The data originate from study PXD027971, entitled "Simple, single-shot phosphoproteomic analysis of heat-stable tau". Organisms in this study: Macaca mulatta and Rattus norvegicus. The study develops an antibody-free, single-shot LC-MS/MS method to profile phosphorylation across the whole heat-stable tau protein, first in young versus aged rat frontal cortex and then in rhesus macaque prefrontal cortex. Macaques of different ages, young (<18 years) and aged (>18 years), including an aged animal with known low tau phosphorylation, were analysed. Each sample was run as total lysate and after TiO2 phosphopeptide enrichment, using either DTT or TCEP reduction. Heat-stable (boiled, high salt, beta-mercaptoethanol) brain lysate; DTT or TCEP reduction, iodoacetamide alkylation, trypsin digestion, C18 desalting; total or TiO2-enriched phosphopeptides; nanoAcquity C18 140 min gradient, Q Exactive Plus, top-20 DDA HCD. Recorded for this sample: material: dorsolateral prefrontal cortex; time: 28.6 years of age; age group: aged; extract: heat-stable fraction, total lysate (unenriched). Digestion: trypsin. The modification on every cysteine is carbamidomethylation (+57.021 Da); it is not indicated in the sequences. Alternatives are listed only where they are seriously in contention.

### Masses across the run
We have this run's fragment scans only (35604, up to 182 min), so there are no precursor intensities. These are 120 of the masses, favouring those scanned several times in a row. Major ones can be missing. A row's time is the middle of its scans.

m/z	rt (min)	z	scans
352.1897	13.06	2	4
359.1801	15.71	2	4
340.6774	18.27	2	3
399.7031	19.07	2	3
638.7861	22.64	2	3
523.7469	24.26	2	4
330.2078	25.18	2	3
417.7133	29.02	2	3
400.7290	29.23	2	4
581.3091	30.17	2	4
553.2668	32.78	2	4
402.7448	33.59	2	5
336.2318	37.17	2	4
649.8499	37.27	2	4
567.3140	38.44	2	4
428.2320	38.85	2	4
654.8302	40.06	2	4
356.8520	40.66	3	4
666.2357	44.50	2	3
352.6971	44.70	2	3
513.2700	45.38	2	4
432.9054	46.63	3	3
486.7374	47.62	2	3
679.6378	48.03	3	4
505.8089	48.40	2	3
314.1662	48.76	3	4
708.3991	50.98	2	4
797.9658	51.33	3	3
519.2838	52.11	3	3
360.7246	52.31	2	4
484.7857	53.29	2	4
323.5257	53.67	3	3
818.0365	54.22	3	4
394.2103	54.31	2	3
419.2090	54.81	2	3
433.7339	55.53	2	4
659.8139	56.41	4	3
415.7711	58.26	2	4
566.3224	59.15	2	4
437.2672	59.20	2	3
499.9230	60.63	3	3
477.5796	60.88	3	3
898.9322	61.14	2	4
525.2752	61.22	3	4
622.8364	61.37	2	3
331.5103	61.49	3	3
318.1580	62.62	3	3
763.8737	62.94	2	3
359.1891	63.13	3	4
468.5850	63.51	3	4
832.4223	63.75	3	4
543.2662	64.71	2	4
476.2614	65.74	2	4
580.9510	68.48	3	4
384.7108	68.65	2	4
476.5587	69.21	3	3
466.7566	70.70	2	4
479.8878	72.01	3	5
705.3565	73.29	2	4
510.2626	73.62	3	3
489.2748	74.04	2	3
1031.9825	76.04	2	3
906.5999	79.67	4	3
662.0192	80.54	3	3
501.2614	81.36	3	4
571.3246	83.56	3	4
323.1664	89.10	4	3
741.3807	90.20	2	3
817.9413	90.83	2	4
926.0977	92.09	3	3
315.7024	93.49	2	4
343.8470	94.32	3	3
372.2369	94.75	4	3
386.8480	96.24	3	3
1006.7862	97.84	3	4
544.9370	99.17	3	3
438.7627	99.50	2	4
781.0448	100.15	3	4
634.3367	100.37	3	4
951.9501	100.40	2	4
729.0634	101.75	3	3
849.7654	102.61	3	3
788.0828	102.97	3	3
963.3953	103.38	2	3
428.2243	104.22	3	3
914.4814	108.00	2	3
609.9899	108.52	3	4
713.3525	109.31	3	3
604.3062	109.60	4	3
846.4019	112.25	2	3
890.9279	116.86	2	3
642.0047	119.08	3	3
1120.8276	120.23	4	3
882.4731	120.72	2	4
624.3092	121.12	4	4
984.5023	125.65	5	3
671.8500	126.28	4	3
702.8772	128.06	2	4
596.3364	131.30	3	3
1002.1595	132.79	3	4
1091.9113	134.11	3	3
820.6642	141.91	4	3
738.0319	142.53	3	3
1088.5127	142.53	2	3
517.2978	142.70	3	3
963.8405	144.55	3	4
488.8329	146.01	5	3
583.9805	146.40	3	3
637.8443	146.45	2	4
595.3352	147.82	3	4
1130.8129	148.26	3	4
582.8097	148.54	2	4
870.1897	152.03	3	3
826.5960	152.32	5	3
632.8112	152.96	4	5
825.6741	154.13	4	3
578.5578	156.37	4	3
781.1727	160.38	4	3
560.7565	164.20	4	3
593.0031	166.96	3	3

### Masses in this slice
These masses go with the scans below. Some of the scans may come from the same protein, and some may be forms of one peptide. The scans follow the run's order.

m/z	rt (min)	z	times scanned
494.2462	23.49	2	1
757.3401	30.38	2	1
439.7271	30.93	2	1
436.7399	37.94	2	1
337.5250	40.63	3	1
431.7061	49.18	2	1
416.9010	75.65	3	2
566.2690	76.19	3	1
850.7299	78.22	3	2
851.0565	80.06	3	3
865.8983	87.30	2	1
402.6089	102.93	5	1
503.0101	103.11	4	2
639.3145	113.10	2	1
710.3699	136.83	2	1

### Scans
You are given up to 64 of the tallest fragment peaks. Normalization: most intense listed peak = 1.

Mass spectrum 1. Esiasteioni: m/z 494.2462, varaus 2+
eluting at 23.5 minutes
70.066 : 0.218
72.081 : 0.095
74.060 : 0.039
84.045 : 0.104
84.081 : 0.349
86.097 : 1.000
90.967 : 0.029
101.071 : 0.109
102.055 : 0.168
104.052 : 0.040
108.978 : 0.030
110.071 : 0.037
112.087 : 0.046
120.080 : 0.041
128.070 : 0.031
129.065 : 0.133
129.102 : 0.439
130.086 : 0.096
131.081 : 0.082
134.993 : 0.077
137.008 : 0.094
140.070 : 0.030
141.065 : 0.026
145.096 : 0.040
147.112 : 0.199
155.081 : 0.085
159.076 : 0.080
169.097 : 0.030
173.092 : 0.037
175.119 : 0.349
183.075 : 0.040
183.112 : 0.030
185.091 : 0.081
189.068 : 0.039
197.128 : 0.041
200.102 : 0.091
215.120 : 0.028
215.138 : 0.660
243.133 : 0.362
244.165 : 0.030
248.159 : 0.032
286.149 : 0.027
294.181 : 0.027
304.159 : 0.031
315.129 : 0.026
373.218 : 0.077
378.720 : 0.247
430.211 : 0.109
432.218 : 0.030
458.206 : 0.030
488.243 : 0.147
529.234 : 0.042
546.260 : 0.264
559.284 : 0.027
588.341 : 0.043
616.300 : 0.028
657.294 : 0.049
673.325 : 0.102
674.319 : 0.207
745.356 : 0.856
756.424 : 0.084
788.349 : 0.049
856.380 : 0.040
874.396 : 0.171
Potential peptides:
1) LEAQNQER (99%)
Protein: cAMP regulated phosphoprotein 21 (ARPP21, F7DCJ5)
Fragment ions: 175.12 [y1], 304.16 [y2], 432.22 [y3], 546.26 [y4], 674.32 [y5], 745.36 [y6], 874.40 [y7], 243.13 [b2], 286.15 [y2-H2O], 529.23 [y4-NH3], 657.29 [y5-NH3], 856.38 [y7-H2O], 215.14 [a2], 200.10 [int(AQ)], 84.05 [imm. E-H2O], 86.10 [imm. L/I], 101.07 [imm. Q], 102.06 [imm. E], 112.09 [imm. R-NH3]

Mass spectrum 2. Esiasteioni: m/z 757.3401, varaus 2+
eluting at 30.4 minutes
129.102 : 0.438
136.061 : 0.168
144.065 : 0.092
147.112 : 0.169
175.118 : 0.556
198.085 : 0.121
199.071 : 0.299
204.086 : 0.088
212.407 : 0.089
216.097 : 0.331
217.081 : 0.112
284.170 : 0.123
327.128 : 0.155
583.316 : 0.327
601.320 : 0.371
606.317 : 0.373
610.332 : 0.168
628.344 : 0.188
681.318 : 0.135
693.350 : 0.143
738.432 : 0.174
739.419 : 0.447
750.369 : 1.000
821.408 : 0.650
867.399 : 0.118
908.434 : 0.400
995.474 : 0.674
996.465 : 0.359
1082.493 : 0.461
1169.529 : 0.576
Potential peptides:
1) AGSESSSSAGSSGSLSR (99%)
Protein: cAMP regulated phosphoprotein 21 (ARPP21, F7DCJ5)
Fragment ions: 175.12 [y1], 606.32 [y6], 693.35 [y7], 750.37 [y8], 821.41 [y9], 908.43 [y10], 995.47 [y11], 1082.49 [y12], 1169.53 [y13], 216.10 [b3], 198.09 [b3-H2O], 327.13 [b4-H2O], 199.07 [int(SE-H2O)], 217.08 [int(SE)]

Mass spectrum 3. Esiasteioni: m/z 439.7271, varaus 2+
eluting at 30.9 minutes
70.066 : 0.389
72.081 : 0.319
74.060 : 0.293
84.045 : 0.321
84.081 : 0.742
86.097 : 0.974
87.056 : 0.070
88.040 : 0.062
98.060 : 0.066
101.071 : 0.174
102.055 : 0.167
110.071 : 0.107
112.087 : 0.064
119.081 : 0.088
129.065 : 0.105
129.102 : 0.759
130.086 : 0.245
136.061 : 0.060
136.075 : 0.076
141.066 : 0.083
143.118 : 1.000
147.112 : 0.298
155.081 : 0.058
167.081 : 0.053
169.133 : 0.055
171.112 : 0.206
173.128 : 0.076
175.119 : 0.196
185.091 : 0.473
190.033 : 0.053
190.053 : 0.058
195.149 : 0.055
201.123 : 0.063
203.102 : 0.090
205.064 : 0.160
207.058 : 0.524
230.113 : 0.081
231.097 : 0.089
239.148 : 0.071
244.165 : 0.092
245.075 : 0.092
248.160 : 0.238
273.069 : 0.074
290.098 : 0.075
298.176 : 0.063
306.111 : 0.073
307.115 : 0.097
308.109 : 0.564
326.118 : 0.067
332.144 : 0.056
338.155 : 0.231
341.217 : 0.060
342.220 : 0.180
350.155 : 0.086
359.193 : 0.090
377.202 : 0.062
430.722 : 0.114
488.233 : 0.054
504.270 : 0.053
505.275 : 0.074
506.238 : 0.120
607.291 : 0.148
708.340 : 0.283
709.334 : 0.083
Potential peptides:
1) GLTTEETK (99%)
Protein: Putative monooxygenase p33MONOX (KIAA1191, A0A1D5QAK4)
Fragment ions: 147.11 [y1], 248.16 [y2], 377.20 [y3], 607.29 [y5], 708.34 [y6], 171.11 [b2], 129.10 [y1-H2O], 130.09 [y1-NH3], 359.19 [y3-H2O], 488.23 [y4-H2O], 143.12 [a2], 244.17 [a3], 430.72 [parent-H2O^2], 332.14 [int(TTE)], 74.06 [imm. T], 84.05 [imm. E-H2O], 84.08 [imm. K-NH3], 86.10 [imm. L/I], 102.06 [imm. E]

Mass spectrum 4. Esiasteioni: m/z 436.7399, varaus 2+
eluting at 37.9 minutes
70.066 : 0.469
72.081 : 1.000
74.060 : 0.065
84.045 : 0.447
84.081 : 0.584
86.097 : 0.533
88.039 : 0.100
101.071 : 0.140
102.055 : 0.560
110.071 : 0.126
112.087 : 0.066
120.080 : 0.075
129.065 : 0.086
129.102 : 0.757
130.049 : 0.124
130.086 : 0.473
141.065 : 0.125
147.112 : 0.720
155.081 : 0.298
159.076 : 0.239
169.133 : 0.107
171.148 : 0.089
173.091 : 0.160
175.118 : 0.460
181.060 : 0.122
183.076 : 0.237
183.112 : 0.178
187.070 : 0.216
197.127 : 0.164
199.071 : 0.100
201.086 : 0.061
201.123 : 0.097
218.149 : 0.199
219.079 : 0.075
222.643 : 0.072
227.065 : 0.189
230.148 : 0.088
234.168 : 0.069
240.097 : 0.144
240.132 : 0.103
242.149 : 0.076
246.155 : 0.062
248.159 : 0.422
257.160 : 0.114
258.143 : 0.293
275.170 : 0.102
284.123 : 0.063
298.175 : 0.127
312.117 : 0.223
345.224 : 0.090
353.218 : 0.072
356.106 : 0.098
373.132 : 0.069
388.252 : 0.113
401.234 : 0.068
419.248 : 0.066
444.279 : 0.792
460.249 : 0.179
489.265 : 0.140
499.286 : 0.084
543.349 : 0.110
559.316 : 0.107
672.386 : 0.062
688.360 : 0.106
Potential peptides:
1) EAEVPVTK (99%)
Protein: BSD domain containing 1 (BSDC1, F7CY03)
Fragment ions: 147.11 [y1], 248.16 [y2], 444.28 [y4], 222.64 [y4^2], 543.35 [y5], 672.39 [y6], 201.09 [b2], 129.10 [y1-H2O], 130.09 [y1-NH3], 230.15 [y2-H2O], 183.08 [b2-H2O], 312.12 [b3-H2O], 102.06 [a1], 173.09 [a2], 169.13 [int(VP-CO)], 183.11 [int(VT-H2O)], 197.13 [int(VP)], 201.12 [int(VT)], 298.18 [int(PVT)], 70.07 [imm. P], 72.08 [imm. V], 74.06 [imm. T], 84.05 [imm. E-H2O], 84.08 [imm. K-NH3]

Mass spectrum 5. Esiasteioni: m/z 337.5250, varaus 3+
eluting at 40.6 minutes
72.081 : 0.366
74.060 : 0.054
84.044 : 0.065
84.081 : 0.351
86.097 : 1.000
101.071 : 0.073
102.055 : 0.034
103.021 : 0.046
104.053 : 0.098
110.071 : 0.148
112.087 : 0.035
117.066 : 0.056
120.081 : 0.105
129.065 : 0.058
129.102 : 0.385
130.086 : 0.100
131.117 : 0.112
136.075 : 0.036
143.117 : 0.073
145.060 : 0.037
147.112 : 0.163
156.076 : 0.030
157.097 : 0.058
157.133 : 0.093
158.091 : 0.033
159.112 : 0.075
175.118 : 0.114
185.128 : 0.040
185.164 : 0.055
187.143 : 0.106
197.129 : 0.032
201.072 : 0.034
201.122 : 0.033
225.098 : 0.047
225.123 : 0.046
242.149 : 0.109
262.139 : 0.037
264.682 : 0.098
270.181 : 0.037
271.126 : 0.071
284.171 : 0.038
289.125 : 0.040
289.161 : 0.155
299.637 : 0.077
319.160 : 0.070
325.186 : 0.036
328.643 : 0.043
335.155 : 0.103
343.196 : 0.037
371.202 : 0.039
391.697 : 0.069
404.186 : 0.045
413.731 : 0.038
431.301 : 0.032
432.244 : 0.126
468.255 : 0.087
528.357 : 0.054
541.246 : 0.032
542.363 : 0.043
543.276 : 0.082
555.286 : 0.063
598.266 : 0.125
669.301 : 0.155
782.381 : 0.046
Potential peptides:
1) LQTLSPSHK (99%)
Protein: Zinc finger C2HC domain-containing protein 1A (ZC2HC1A, F7G6Q9)
Fragment ions: 147.11 [y1], 74.06 [y1^2], 284.17 [y2], 371.20 [y3], 468.26 [y4], 555.29 [y5], 242.15 [b2], 343.20 [b3], 129.10 [y1-H2O], 130.09 [y1-NH3], 225.12 [b2-NH3], 325.19 [b3-H2O], 84.04 [imm. Q-NH3], 84.08 [imm. K-NH3], 86.10 [imm. L/I], 101.07 [imm. Q], 110.07 [imm. H]
Likely interfering peptide: AGVLAGHDNR, charge 3, m/z 337.18; its peaks: 129.07 [b2], 175.12 [y1], 289.16 [y2], 404.19 [y3], 541.25 [y4], 598.27 [y5], 669.30 [y6]

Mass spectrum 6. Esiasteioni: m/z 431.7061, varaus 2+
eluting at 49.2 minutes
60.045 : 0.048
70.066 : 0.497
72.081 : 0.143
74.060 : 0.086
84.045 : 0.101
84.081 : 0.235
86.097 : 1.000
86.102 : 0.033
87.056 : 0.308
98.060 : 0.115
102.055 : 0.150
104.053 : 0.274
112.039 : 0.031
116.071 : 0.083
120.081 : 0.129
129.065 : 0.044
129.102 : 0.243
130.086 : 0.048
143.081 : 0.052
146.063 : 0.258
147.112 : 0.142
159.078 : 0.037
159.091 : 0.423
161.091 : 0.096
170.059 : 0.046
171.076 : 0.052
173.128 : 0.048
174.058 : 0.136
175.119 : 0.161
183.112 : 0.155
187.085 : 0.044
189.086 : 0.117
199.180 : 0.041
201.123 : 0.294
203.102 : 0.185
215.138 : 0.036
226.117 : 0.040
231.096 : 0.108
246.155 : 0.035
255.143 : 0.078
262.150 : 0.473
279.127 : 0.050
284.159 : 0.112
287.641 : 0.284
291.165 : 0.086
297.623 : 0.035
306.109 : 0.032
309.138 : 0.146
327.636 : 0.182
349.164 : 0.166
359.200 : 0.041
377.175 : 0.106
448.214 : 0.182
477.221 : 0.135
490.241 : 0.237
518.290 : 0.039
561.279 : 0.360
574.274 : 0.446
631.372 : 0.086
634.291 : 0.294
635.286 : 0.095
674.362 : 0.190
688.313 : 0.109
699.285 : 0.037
Potential peptides:
1) EVWADSR (98%)
Protein: Dematin (DMTN, I0FPW9)
Fragment ions: 175.12 [y1], 262.15 [y2], 377.18 [y3], 448.21 [y4], 634.29 [y5], 309.14 [y5-NH3^2], 102.06 [a1], 201.12 [a2], 60.05 [imm. S], 72.08 [imm. V], 84.05 [imm. E-H2O], 159.09 [imm. W]
Likely interfering peptide: STLAMSPR, charge 2, m/z 431.73; its peaks: 189.09 [b2], 359.20 [y3], 490.24 [y4], 561.28 [y5], 674.36 [y6]

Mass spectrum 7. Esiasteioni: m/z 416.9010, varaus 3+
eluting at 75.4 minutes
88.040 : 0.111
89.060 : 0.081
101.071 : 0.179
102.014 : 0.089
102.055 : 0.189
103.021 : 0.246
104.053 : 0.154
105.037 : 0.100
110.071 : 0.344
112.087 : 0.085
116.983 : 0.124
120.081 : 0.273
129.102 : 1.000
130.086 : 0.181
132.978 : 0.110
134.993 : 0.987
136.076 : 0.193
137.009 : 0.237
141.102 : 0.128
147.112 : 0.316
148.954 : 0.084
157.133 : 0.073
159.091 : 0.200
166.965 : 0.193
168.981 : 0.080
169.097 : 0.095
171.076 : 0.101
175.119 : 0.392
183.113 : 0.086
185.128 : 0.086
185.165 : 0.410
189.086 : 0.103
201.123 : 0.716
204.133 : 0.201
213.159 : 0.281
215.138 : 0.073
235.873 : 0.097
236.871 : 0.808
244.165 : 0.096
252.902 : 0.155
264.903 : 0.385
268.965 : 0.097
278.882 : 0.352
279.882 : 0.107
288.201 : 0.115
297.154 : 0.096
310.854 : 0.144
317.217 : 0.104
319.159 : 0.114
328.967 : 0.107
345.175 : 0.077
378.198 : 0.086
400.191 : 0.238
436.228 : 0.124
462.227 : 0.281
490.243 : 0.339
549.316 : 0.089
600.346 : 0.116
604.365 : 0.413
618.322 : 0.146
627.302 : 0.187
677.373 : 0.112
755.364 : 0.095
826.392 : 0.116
Potential peptides:
1) VLLPAQHPMSR (99%)
Protein: GPRIN family member 3 (GPRIN3, A0A5F7ZUZ2)
Fragment ions: 175.12 [y1], 490.24 [y4], 627.30 [y5], 755.36 [y6], 826.39 [y7], 462.23 [y8^2], 213.16 [b2], 185.17 [a2], 101.07 [imm. Q], 104.05 [imm. M], 110.07 [imm. H], 112.09 [imm. R-NH3]

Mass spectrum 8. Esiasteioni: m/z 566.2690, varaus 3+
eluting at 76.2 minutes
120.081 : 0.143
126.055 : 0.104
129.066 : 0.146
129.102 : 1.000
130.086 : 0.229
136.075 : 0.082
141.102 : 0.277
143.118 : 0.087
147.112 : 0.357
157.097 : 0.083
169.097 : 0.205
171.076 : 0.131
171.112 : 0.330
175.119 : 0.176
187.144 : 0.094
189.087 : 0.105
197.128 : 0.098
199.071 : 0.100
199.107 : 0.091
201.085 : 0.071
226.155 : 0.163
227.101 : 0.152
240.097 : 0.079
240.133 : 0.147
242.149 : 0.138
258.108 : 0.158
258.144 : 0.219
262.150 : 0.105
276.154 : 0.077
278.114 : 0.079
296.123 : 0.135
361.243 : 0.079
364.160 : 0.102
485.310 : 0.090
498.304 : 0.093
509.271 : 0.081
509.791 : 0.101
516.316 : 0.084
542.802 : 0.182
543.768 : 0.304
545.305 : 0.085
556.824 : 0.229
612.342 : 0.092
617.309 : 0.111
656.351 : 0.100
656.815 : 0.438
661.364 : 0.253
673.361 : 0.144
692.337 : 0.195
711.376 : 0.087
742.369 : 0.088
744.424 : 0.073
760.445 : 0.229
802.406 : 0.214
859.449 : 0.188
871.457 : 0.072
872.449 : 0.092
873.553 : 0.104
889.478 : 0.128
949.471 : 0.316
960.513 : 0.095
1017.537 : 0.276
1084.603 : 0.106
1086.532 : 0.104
Potential peptides:
1) ESPAPEHFEQEQLR (99%)
Protein: GPRIN family member 3 (GPRIN3, A0A5F7ZUZ2)
Fragment ions: 175.12 [y1], 545.31 [y4], 673.36 [y5], 802.41 [y6], 949.47 [y7], 1086.53 [y8], 543.77 [y8^2], 656.82 [y10^2], 692.34 [y11^2], 199.07 [b2-H2O], 296.12 [b3-H2O], 189.09 [a2], 364.16 [int(PEH)], 120.08 [imm. F]

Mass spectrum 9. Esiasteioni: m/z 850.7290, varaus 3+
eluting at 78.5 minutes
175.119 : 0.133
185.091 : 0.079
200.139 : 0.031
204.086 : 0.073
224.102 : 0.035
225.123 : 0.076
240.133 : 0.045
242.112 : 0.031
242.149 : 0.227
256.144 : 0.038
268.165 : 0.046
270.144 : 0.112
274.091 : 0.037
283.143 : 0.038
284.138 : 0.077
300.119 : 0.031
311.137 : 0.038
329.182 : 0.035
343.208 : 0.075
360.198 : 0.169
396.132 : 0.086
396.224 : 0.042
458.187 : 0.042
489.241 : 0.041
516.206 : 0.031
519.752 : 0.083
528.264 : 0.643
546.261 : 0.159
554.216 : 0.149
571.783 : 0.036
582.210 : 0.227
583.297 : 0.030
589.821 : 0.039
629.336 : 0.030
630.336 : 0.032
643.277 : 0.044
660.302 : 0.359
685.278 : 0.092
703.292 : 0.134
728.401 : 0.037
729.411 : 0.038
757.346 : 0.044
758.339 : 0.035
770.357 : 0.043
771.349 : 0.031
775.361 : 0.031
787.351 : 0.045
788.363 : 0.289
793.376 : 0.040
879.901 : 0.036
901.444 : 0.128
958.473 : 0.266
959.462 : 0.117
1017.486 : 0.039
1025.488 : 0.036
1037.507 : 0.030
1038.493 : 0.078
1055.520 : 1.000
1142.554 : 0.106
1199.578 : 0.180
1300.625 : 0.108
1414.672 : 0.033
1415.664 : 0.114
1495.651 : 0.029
Potential peptides:
1) LQSTEFSPSGSETGSPGLQNGEGQR (99%)
Protein: Dematin (DMTN, I0FPW9)
Fragment ions: 175.12 [y1], 360.20 [y3], 489.24 [y4], 546.26 [y5], 660.30 [y6], 788.36 [y7], 901.44 [y8], 958.47 [y9], 1055.52 [y10], 528.26 [y10^2], 1142.55 [y11], 571.78 [y11^2], 1199.58 [y12], 1300.63 [y13], 242.15 [b2], 329.18 [b3], 793.38 [b7], 1495.65 [b15], 643.28 [y6-NH3], 770.36 [y7-H2O], 1037.51 [y10-H2O], 1038.49 [y10-NH3], 519.75 [y10-NH3^2], 225.12 [b2-NH3], 775.36 [b7-H2O], 185.09 [int(SP)], 224.10 [int(PSG-H2O)], 242.11 [int(PSG)], 268.17 [int(PGL)], 396.22 [int(PGLQ)], 458.19 [int(PSGSE)]

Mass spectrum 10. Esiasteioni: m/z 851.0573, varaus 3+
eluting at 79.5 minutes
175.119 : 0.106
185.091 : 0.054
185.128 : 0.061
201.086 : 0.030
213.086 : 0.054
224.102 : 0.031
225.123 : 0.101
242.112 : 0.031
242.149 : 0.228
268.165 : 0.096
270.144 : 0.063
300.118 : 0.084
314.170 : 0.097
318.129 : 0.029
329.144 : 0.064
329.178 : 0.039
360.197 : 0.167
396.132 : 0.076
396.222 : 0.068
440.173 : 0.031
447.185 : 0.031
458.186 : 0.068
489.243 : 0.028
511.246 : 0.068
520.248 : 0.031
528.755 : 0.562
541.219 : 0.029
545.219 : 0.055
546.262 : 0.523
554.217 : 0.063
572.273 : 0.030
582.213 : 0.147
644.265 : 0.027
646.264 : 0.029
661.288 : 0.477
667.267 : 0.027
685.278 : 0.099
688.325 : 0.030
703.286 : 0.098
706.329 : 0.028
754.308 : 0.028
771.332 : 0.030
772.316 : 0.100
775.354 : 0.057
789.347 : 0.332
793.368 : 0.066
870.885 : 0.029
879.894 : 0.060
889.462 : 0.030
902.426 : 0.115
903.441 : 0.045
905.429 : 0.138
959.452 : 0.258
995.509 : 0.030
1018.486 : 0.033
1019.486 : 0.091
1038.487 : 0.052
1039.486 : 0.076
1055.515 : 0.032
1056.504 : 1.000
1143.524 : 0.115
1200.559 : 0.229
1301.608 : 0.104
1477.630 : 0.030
Against scan 9, this peptide measures about 0.98 Da heavier. Recurring here: that scan's b2, b3, b7, y1, y3, y4 and y5. Shifted by that mass: that scan's y6 to 661.29, y7 to 789.35, y8 to 902.43, y9 to 959.45, y10 to 1056.50.
Potential peptides:
1) LQSTEFSPSGSETGSPGLQN[+0.9840]GEGQR (99%)
Protein: Dematin (DMTN, I0FPW9)
Fragment ions: 175.12 [y1], 360.20 [y3], 489.24 [y4], 546.26 [y5], 661.29 [y6], 789.35 [y7], 902.43 [y8], 959.45 [y9], 1056.50 [y10], 528.76 [y10^2], 1143.52 [y11], 572.27 [y11^2], 1200.56 [y12], 1301.61 [y13], 879.89 [y18^2], 242.15 [b2], 329.18 [b3], 793.37 [b7], 644.27 [y6-NH3], 771.33 [y7-H2O], 772.32 [y7-NH3], 1038.49 [y10-H2O], 1039.49 [y10-NH3], 520.25 [y10-NH3^2], 870.89 [y18-H2O^2], 225.12 [b2-NH3], 688.33 [b6-H2O], 775.35 [b7-H2O], 1477.63 [b15-H2O], 185.09 [int(SP)], 224.10 [int(PSG-H2O)], 242.11 [int(PSG)], 268.17 [int(PGL)], 300.12 [int(STE-H2O)], 318.13 [int(STE)], 329.14 [int(SPSG)], 396.22 [int(PGLQ)], 458.19 [int(PSGSE)], 511.25 [int(PGLQN[+0.9840])]

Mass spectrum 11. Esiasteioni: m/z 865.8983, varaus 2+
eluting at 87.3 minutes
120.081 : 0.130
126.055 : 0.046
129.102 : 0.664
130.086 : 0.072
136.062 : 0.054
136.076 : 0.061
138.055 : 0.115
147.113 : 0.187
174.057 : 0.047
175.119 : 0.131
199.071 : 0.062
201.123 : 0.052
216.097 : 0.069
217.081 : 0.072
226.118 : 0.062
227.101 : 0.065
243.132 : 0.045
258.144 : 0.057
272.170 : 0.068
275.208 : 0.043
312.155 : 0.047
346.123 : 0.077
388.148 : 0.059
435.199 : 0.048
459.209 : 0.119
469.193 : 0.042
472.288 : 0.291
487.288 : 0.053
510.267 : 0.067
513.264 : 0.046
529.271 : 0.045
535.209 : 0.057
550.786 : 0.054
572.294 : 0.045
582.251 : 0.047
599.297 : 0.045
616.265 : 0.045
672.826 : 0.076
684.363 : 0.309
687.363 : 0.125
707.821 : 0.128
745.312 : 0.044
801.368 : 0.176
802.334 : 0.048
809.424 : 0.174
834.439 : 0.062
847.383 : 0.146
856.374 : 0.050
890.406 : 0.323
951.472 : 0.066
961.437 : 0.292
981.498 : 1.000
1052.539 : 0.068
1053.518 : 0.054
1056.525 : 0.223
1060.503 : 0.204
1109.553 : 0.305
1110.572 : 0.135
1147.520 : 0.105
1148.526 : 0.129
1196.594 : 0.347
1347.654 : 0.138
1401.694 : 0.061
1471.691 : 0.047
Potential peptides:
1) NTN[+0.9840]GFSGAPAEPDLSPR (80%)
2) N[+0.9840]TNGFSGAPAEPDLSPR (20%)
Protein: GPRIN family member 3 (GPRIN3, A0A5F7ZUZ2)
Fragment ions for the first candidate: 175.12 [y1], 272.17 [y2], 472.29 [y4], 684.36 [y6], 981.50 [y9], 1052.54 [y10], 1109.55 [y11], 1196.59 [y12], 216.10 [b2], 388.15 [b4], 535.21 [b5], 199.07 [b2-NH3], 226.12 [int(GAP)], 120.08 [imm. F]

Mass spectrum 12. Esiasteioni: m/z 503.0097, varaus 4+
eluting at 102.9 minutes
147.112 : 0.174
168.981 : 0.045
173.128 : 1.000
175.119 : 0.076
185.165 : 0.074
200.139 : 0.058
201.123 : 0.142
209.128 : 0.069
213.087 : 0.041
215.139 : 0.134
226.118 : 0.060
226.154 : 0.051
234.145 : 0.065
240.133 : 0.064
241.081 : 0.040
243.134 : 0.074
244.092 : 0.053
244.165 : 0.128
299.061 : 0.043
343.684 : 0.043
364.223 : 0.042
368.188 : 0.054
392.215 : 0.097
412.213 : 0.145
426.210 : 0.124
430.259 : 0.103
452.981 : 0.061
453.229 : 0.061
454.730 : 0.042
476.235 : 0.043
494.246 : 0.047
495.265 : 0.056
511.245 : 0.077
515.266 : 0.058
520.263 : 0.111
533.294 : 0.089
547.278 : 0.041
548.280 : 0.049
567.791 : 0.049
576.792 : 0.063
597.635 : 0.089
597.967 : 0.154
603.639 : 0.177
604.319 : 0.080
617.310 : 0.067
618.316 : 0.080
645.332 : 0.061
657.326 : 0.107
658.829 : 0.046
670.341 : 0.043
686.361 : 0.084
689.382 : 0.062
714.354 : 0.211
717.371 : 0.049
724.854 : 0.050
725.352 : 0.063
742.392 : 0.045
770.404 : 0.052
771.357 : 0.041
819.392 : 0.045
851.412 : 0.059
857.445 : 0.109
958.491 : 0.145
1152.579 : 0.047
Potential peptides:
1) SLPDRTPFHTSLHQGTSK (99%)
Protein: Dematin (DMTN, I0FPW9)
Fragment ions: 147.11 [y1], 234.15 [y2], 392.22 [y4], 520.26 [y5], 657.33 [y6], 770.40 [y7], 857.45 [y8], 958.49 [y9], 548.28 [y10^2], 603.64 [y16^3], 452.98 [y16^4], 201.12 [b2], 670.34 [b6], 1152.58 [b10], 576.79 [b10^2], 567.79 [b10-H2O^2], 173.13 [a2], 213.09 [int(PD)], 714.35 [int(PDRTPF)], 453.23 [y16^4+i]

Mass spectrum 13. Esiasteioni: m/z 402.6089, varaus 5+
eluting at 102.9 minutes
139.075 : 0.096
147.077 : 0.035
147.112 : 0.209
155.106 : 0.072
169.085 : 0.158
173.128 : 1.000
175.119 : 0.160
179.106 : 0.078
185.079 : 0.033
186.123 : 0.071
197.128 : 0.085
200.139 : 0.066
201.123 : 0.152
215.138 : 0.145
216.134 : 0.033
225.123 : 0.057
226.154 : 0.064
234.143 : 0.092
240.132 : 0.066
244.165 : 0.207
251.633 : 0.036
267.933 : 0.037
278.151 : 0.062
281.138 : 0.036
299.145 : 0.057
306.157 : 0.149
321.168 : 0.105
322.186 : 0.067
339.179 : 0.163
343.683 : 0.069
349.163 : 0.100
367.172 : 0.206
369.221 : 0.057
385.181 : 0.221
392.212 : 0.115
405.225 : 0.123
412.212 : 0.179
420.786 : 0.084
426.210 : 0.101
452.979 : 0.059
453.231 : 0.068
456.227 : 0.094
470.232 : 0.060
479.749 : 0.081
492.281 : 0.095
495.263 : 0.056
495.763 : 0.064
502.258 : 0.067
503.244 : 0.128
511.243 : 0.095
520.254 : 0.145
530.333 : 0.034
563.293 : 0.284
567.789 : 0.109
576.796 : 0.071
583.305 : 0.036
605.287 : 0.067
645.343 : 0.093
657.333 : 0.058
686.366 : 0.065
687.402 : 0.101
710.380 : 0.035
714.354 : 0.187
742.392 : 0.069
The same neutral mass as scan 12, in a different charge state and at about the same time. Recurring here: scan 12's b2, b10^2, y1, y2, y4 and y6.
Potential peptides:
1) SLPDRTPFHTSLHQGTSK (90%)
Protein: Dematin (DMTN, I0FPW9)
Fragment ions: 147.11 [y1], 234.14 [y2], 392.21 [y4], 657.33 [y6], 479.75 [y9^2], 201.12 [b2], 576.80 [b10^2], 216.13 [y2-H2O], 502.26 [y5-H2O], 503.24 [y5-NH3], 251.63 [y5-H2O^2], 567.79 [b10-H2O^2], 173.13 [a2], 470.23 [int(PDRT)], 714.35 [int(PDRTPF)]

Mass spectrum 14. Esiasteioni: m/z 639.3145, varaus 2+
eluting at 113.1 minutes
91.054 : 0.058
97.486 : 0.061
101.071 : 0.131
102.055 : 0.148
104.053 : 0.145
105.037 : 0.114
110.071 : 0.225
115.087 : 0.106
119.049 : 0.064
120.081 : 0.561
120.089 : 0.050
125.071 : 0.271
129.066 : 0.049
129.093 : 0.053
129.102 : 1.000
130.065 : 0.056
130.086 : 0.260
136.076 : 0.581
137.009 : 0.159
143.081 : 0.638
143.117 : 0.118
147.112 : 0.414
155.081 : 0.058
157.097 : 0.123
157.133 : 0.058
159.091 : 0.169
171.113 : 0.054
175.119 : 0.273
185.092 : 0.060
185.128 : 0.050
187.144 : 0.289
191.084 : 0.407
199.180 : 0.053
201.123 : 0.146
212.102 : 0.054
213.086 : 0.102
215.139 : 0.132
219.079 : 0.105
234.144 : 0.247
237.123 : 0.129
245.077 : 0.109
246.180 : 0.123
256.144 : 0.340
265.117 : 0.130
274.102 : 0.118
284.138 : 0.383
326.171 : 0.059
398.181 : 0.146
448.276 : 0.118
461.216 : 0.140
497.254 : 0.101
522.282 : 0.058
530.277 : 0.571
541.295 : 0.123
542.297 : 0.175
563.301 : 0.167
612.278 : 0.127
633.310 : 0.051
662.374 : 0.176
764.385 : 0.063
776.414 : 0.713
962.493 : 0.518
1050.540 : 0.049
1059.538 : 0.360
Potential peptides:
1) SMPWNVDTLSK (99%)
Protein: Hsp90 co-chaperone Cdc37 (CDC37, A0A5F7ZMB1)
Fragment ions: 147.11 [y1], 234.14 [y2], 448.28 [y4], 563.30 [y5], 662.37 [y6], 776.41 [y7], 962.49 [y8], 1059.54 [y9], 530.28 [y9^2], 219.08 [b2], 129.10 [y1-H2O], 130.09 [y1-NH3], 191.08 [a2], 398.18 [int(PWN)], 612.28 [int(PWNVD)], 104.05 [imm. M], 159.09 [imm. W]

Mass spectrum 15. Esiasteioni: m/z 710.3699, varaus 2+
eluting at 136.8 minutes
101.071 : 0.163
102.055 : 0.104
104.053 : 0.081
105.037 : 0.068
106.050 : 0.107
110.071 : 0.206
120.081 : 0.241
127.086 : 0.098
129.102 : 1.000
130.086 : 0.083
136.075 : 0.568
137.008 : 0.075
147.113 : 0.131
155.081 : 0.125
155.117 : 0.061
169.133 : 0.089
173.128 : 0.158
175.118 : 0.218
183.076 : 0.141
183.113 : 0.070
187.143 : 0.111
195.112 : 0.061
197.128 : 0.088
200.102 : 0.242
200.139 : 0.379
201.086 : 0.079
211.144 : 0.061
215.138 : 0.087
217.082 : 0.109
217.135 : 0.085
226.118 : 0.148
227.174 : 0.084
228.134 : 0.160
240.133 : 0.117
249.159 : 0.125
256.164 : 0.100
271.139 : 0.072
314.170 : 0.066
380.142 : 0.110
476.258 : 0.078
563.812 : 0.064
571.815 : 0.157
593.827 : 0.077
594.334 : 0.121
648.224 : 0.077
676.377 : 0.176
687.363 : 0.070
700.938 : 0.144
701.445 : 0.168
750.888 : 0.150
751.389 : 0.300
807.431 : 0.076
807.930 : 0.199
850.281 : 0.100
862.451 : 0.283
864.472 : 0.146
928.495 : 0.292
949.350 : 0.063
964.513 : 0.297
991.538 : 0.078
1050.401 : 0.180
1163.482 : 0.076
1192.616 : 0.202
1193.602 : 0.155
Potential peptides:
1) NLSDKWSLFGPR (90%)
Protein: Putative monooxygenase p33MONOX (KIAA1191, A0A1D5QAK4)
Fragment ions: 175.12 [y1], 476.26 [y4], 676.38 [y6], 862.45 [y7], 1192.62 [y10], 228.13 [b2], 200.14 [a2], 120.08 [imm. F]

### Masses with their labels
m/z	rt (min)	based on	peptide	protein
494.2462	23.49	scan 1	LEAQNQER	ARPP21
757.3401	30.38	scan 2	AGSESSSSAGSSGSLSR	ARPP21
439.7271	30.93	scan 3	GLTTEETK	Putative monooxygenase p33MONOX (A0A1D5QAK4)
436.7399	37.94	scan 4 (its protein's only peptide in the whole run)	EAEVPVTK	BSDC1 (rests on one peptide)
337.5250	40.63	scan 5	LQTLSPSHK	ZC2HC1A
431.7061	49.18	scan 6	EVWADSR	DMTN
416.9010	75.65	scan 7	VLLPAQHPMSR	GPRIN3
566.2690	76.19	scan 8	ESPAPEHFEQEQLR	GPRIN3
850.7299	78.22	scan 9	LQSTEFSPSGSETGSPGLQNGEGQR	DMTN
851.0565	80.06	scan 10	LQSTEFSPSGSETGSPGLQN[+0.9840]GEGQR	DMTN
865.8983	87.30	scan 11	NTN[+0.9840]GFSGAPAEPDLSPR (site uncertain)	GPRIN3
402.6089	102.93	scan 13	SLPDRTPFHTSLHQGTSK	DMTN
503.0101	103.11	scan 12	SLPDRTPFHTSLHQGTSK	DMTN
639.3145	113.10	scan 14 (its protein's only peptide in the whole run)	SMPWNVDTLSK	CDC37 (rests on one peptide)
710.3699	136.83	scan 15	NLSDKWSLFGPR	Putative monooxygenase p33MONOX (A0A1D5QAK4)

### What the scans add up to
- Scans 1 and 2: 2 peptides of cAMP regulated phosphoprotein 21 (ARPP21, F7DCJ5). These scans cover residues 46-53 and 408-424 of its 847 residues.
- Scans 3 and 15: 2 peptides of Putative monooxygenase p33MONOX (KIAA1191, A0A1D5QAK4). These scans cover residues 137-144 and 218-229 of its 305 residues.
- Scans 6, 9, 10, 12 and 13: 3 peptides of Dematin (DMTN, I0FPW9). These scans cover residues 98-104, 269-286 and 301-325 of its 405 residues.
- Scans 7, 8 and 11: 3 peptides of GPRIN family member 3 (GPRIN3, A0A5F7ZUZ2). These scans cover residues 43-59, 284-294 and 346-359 of its 776 residues.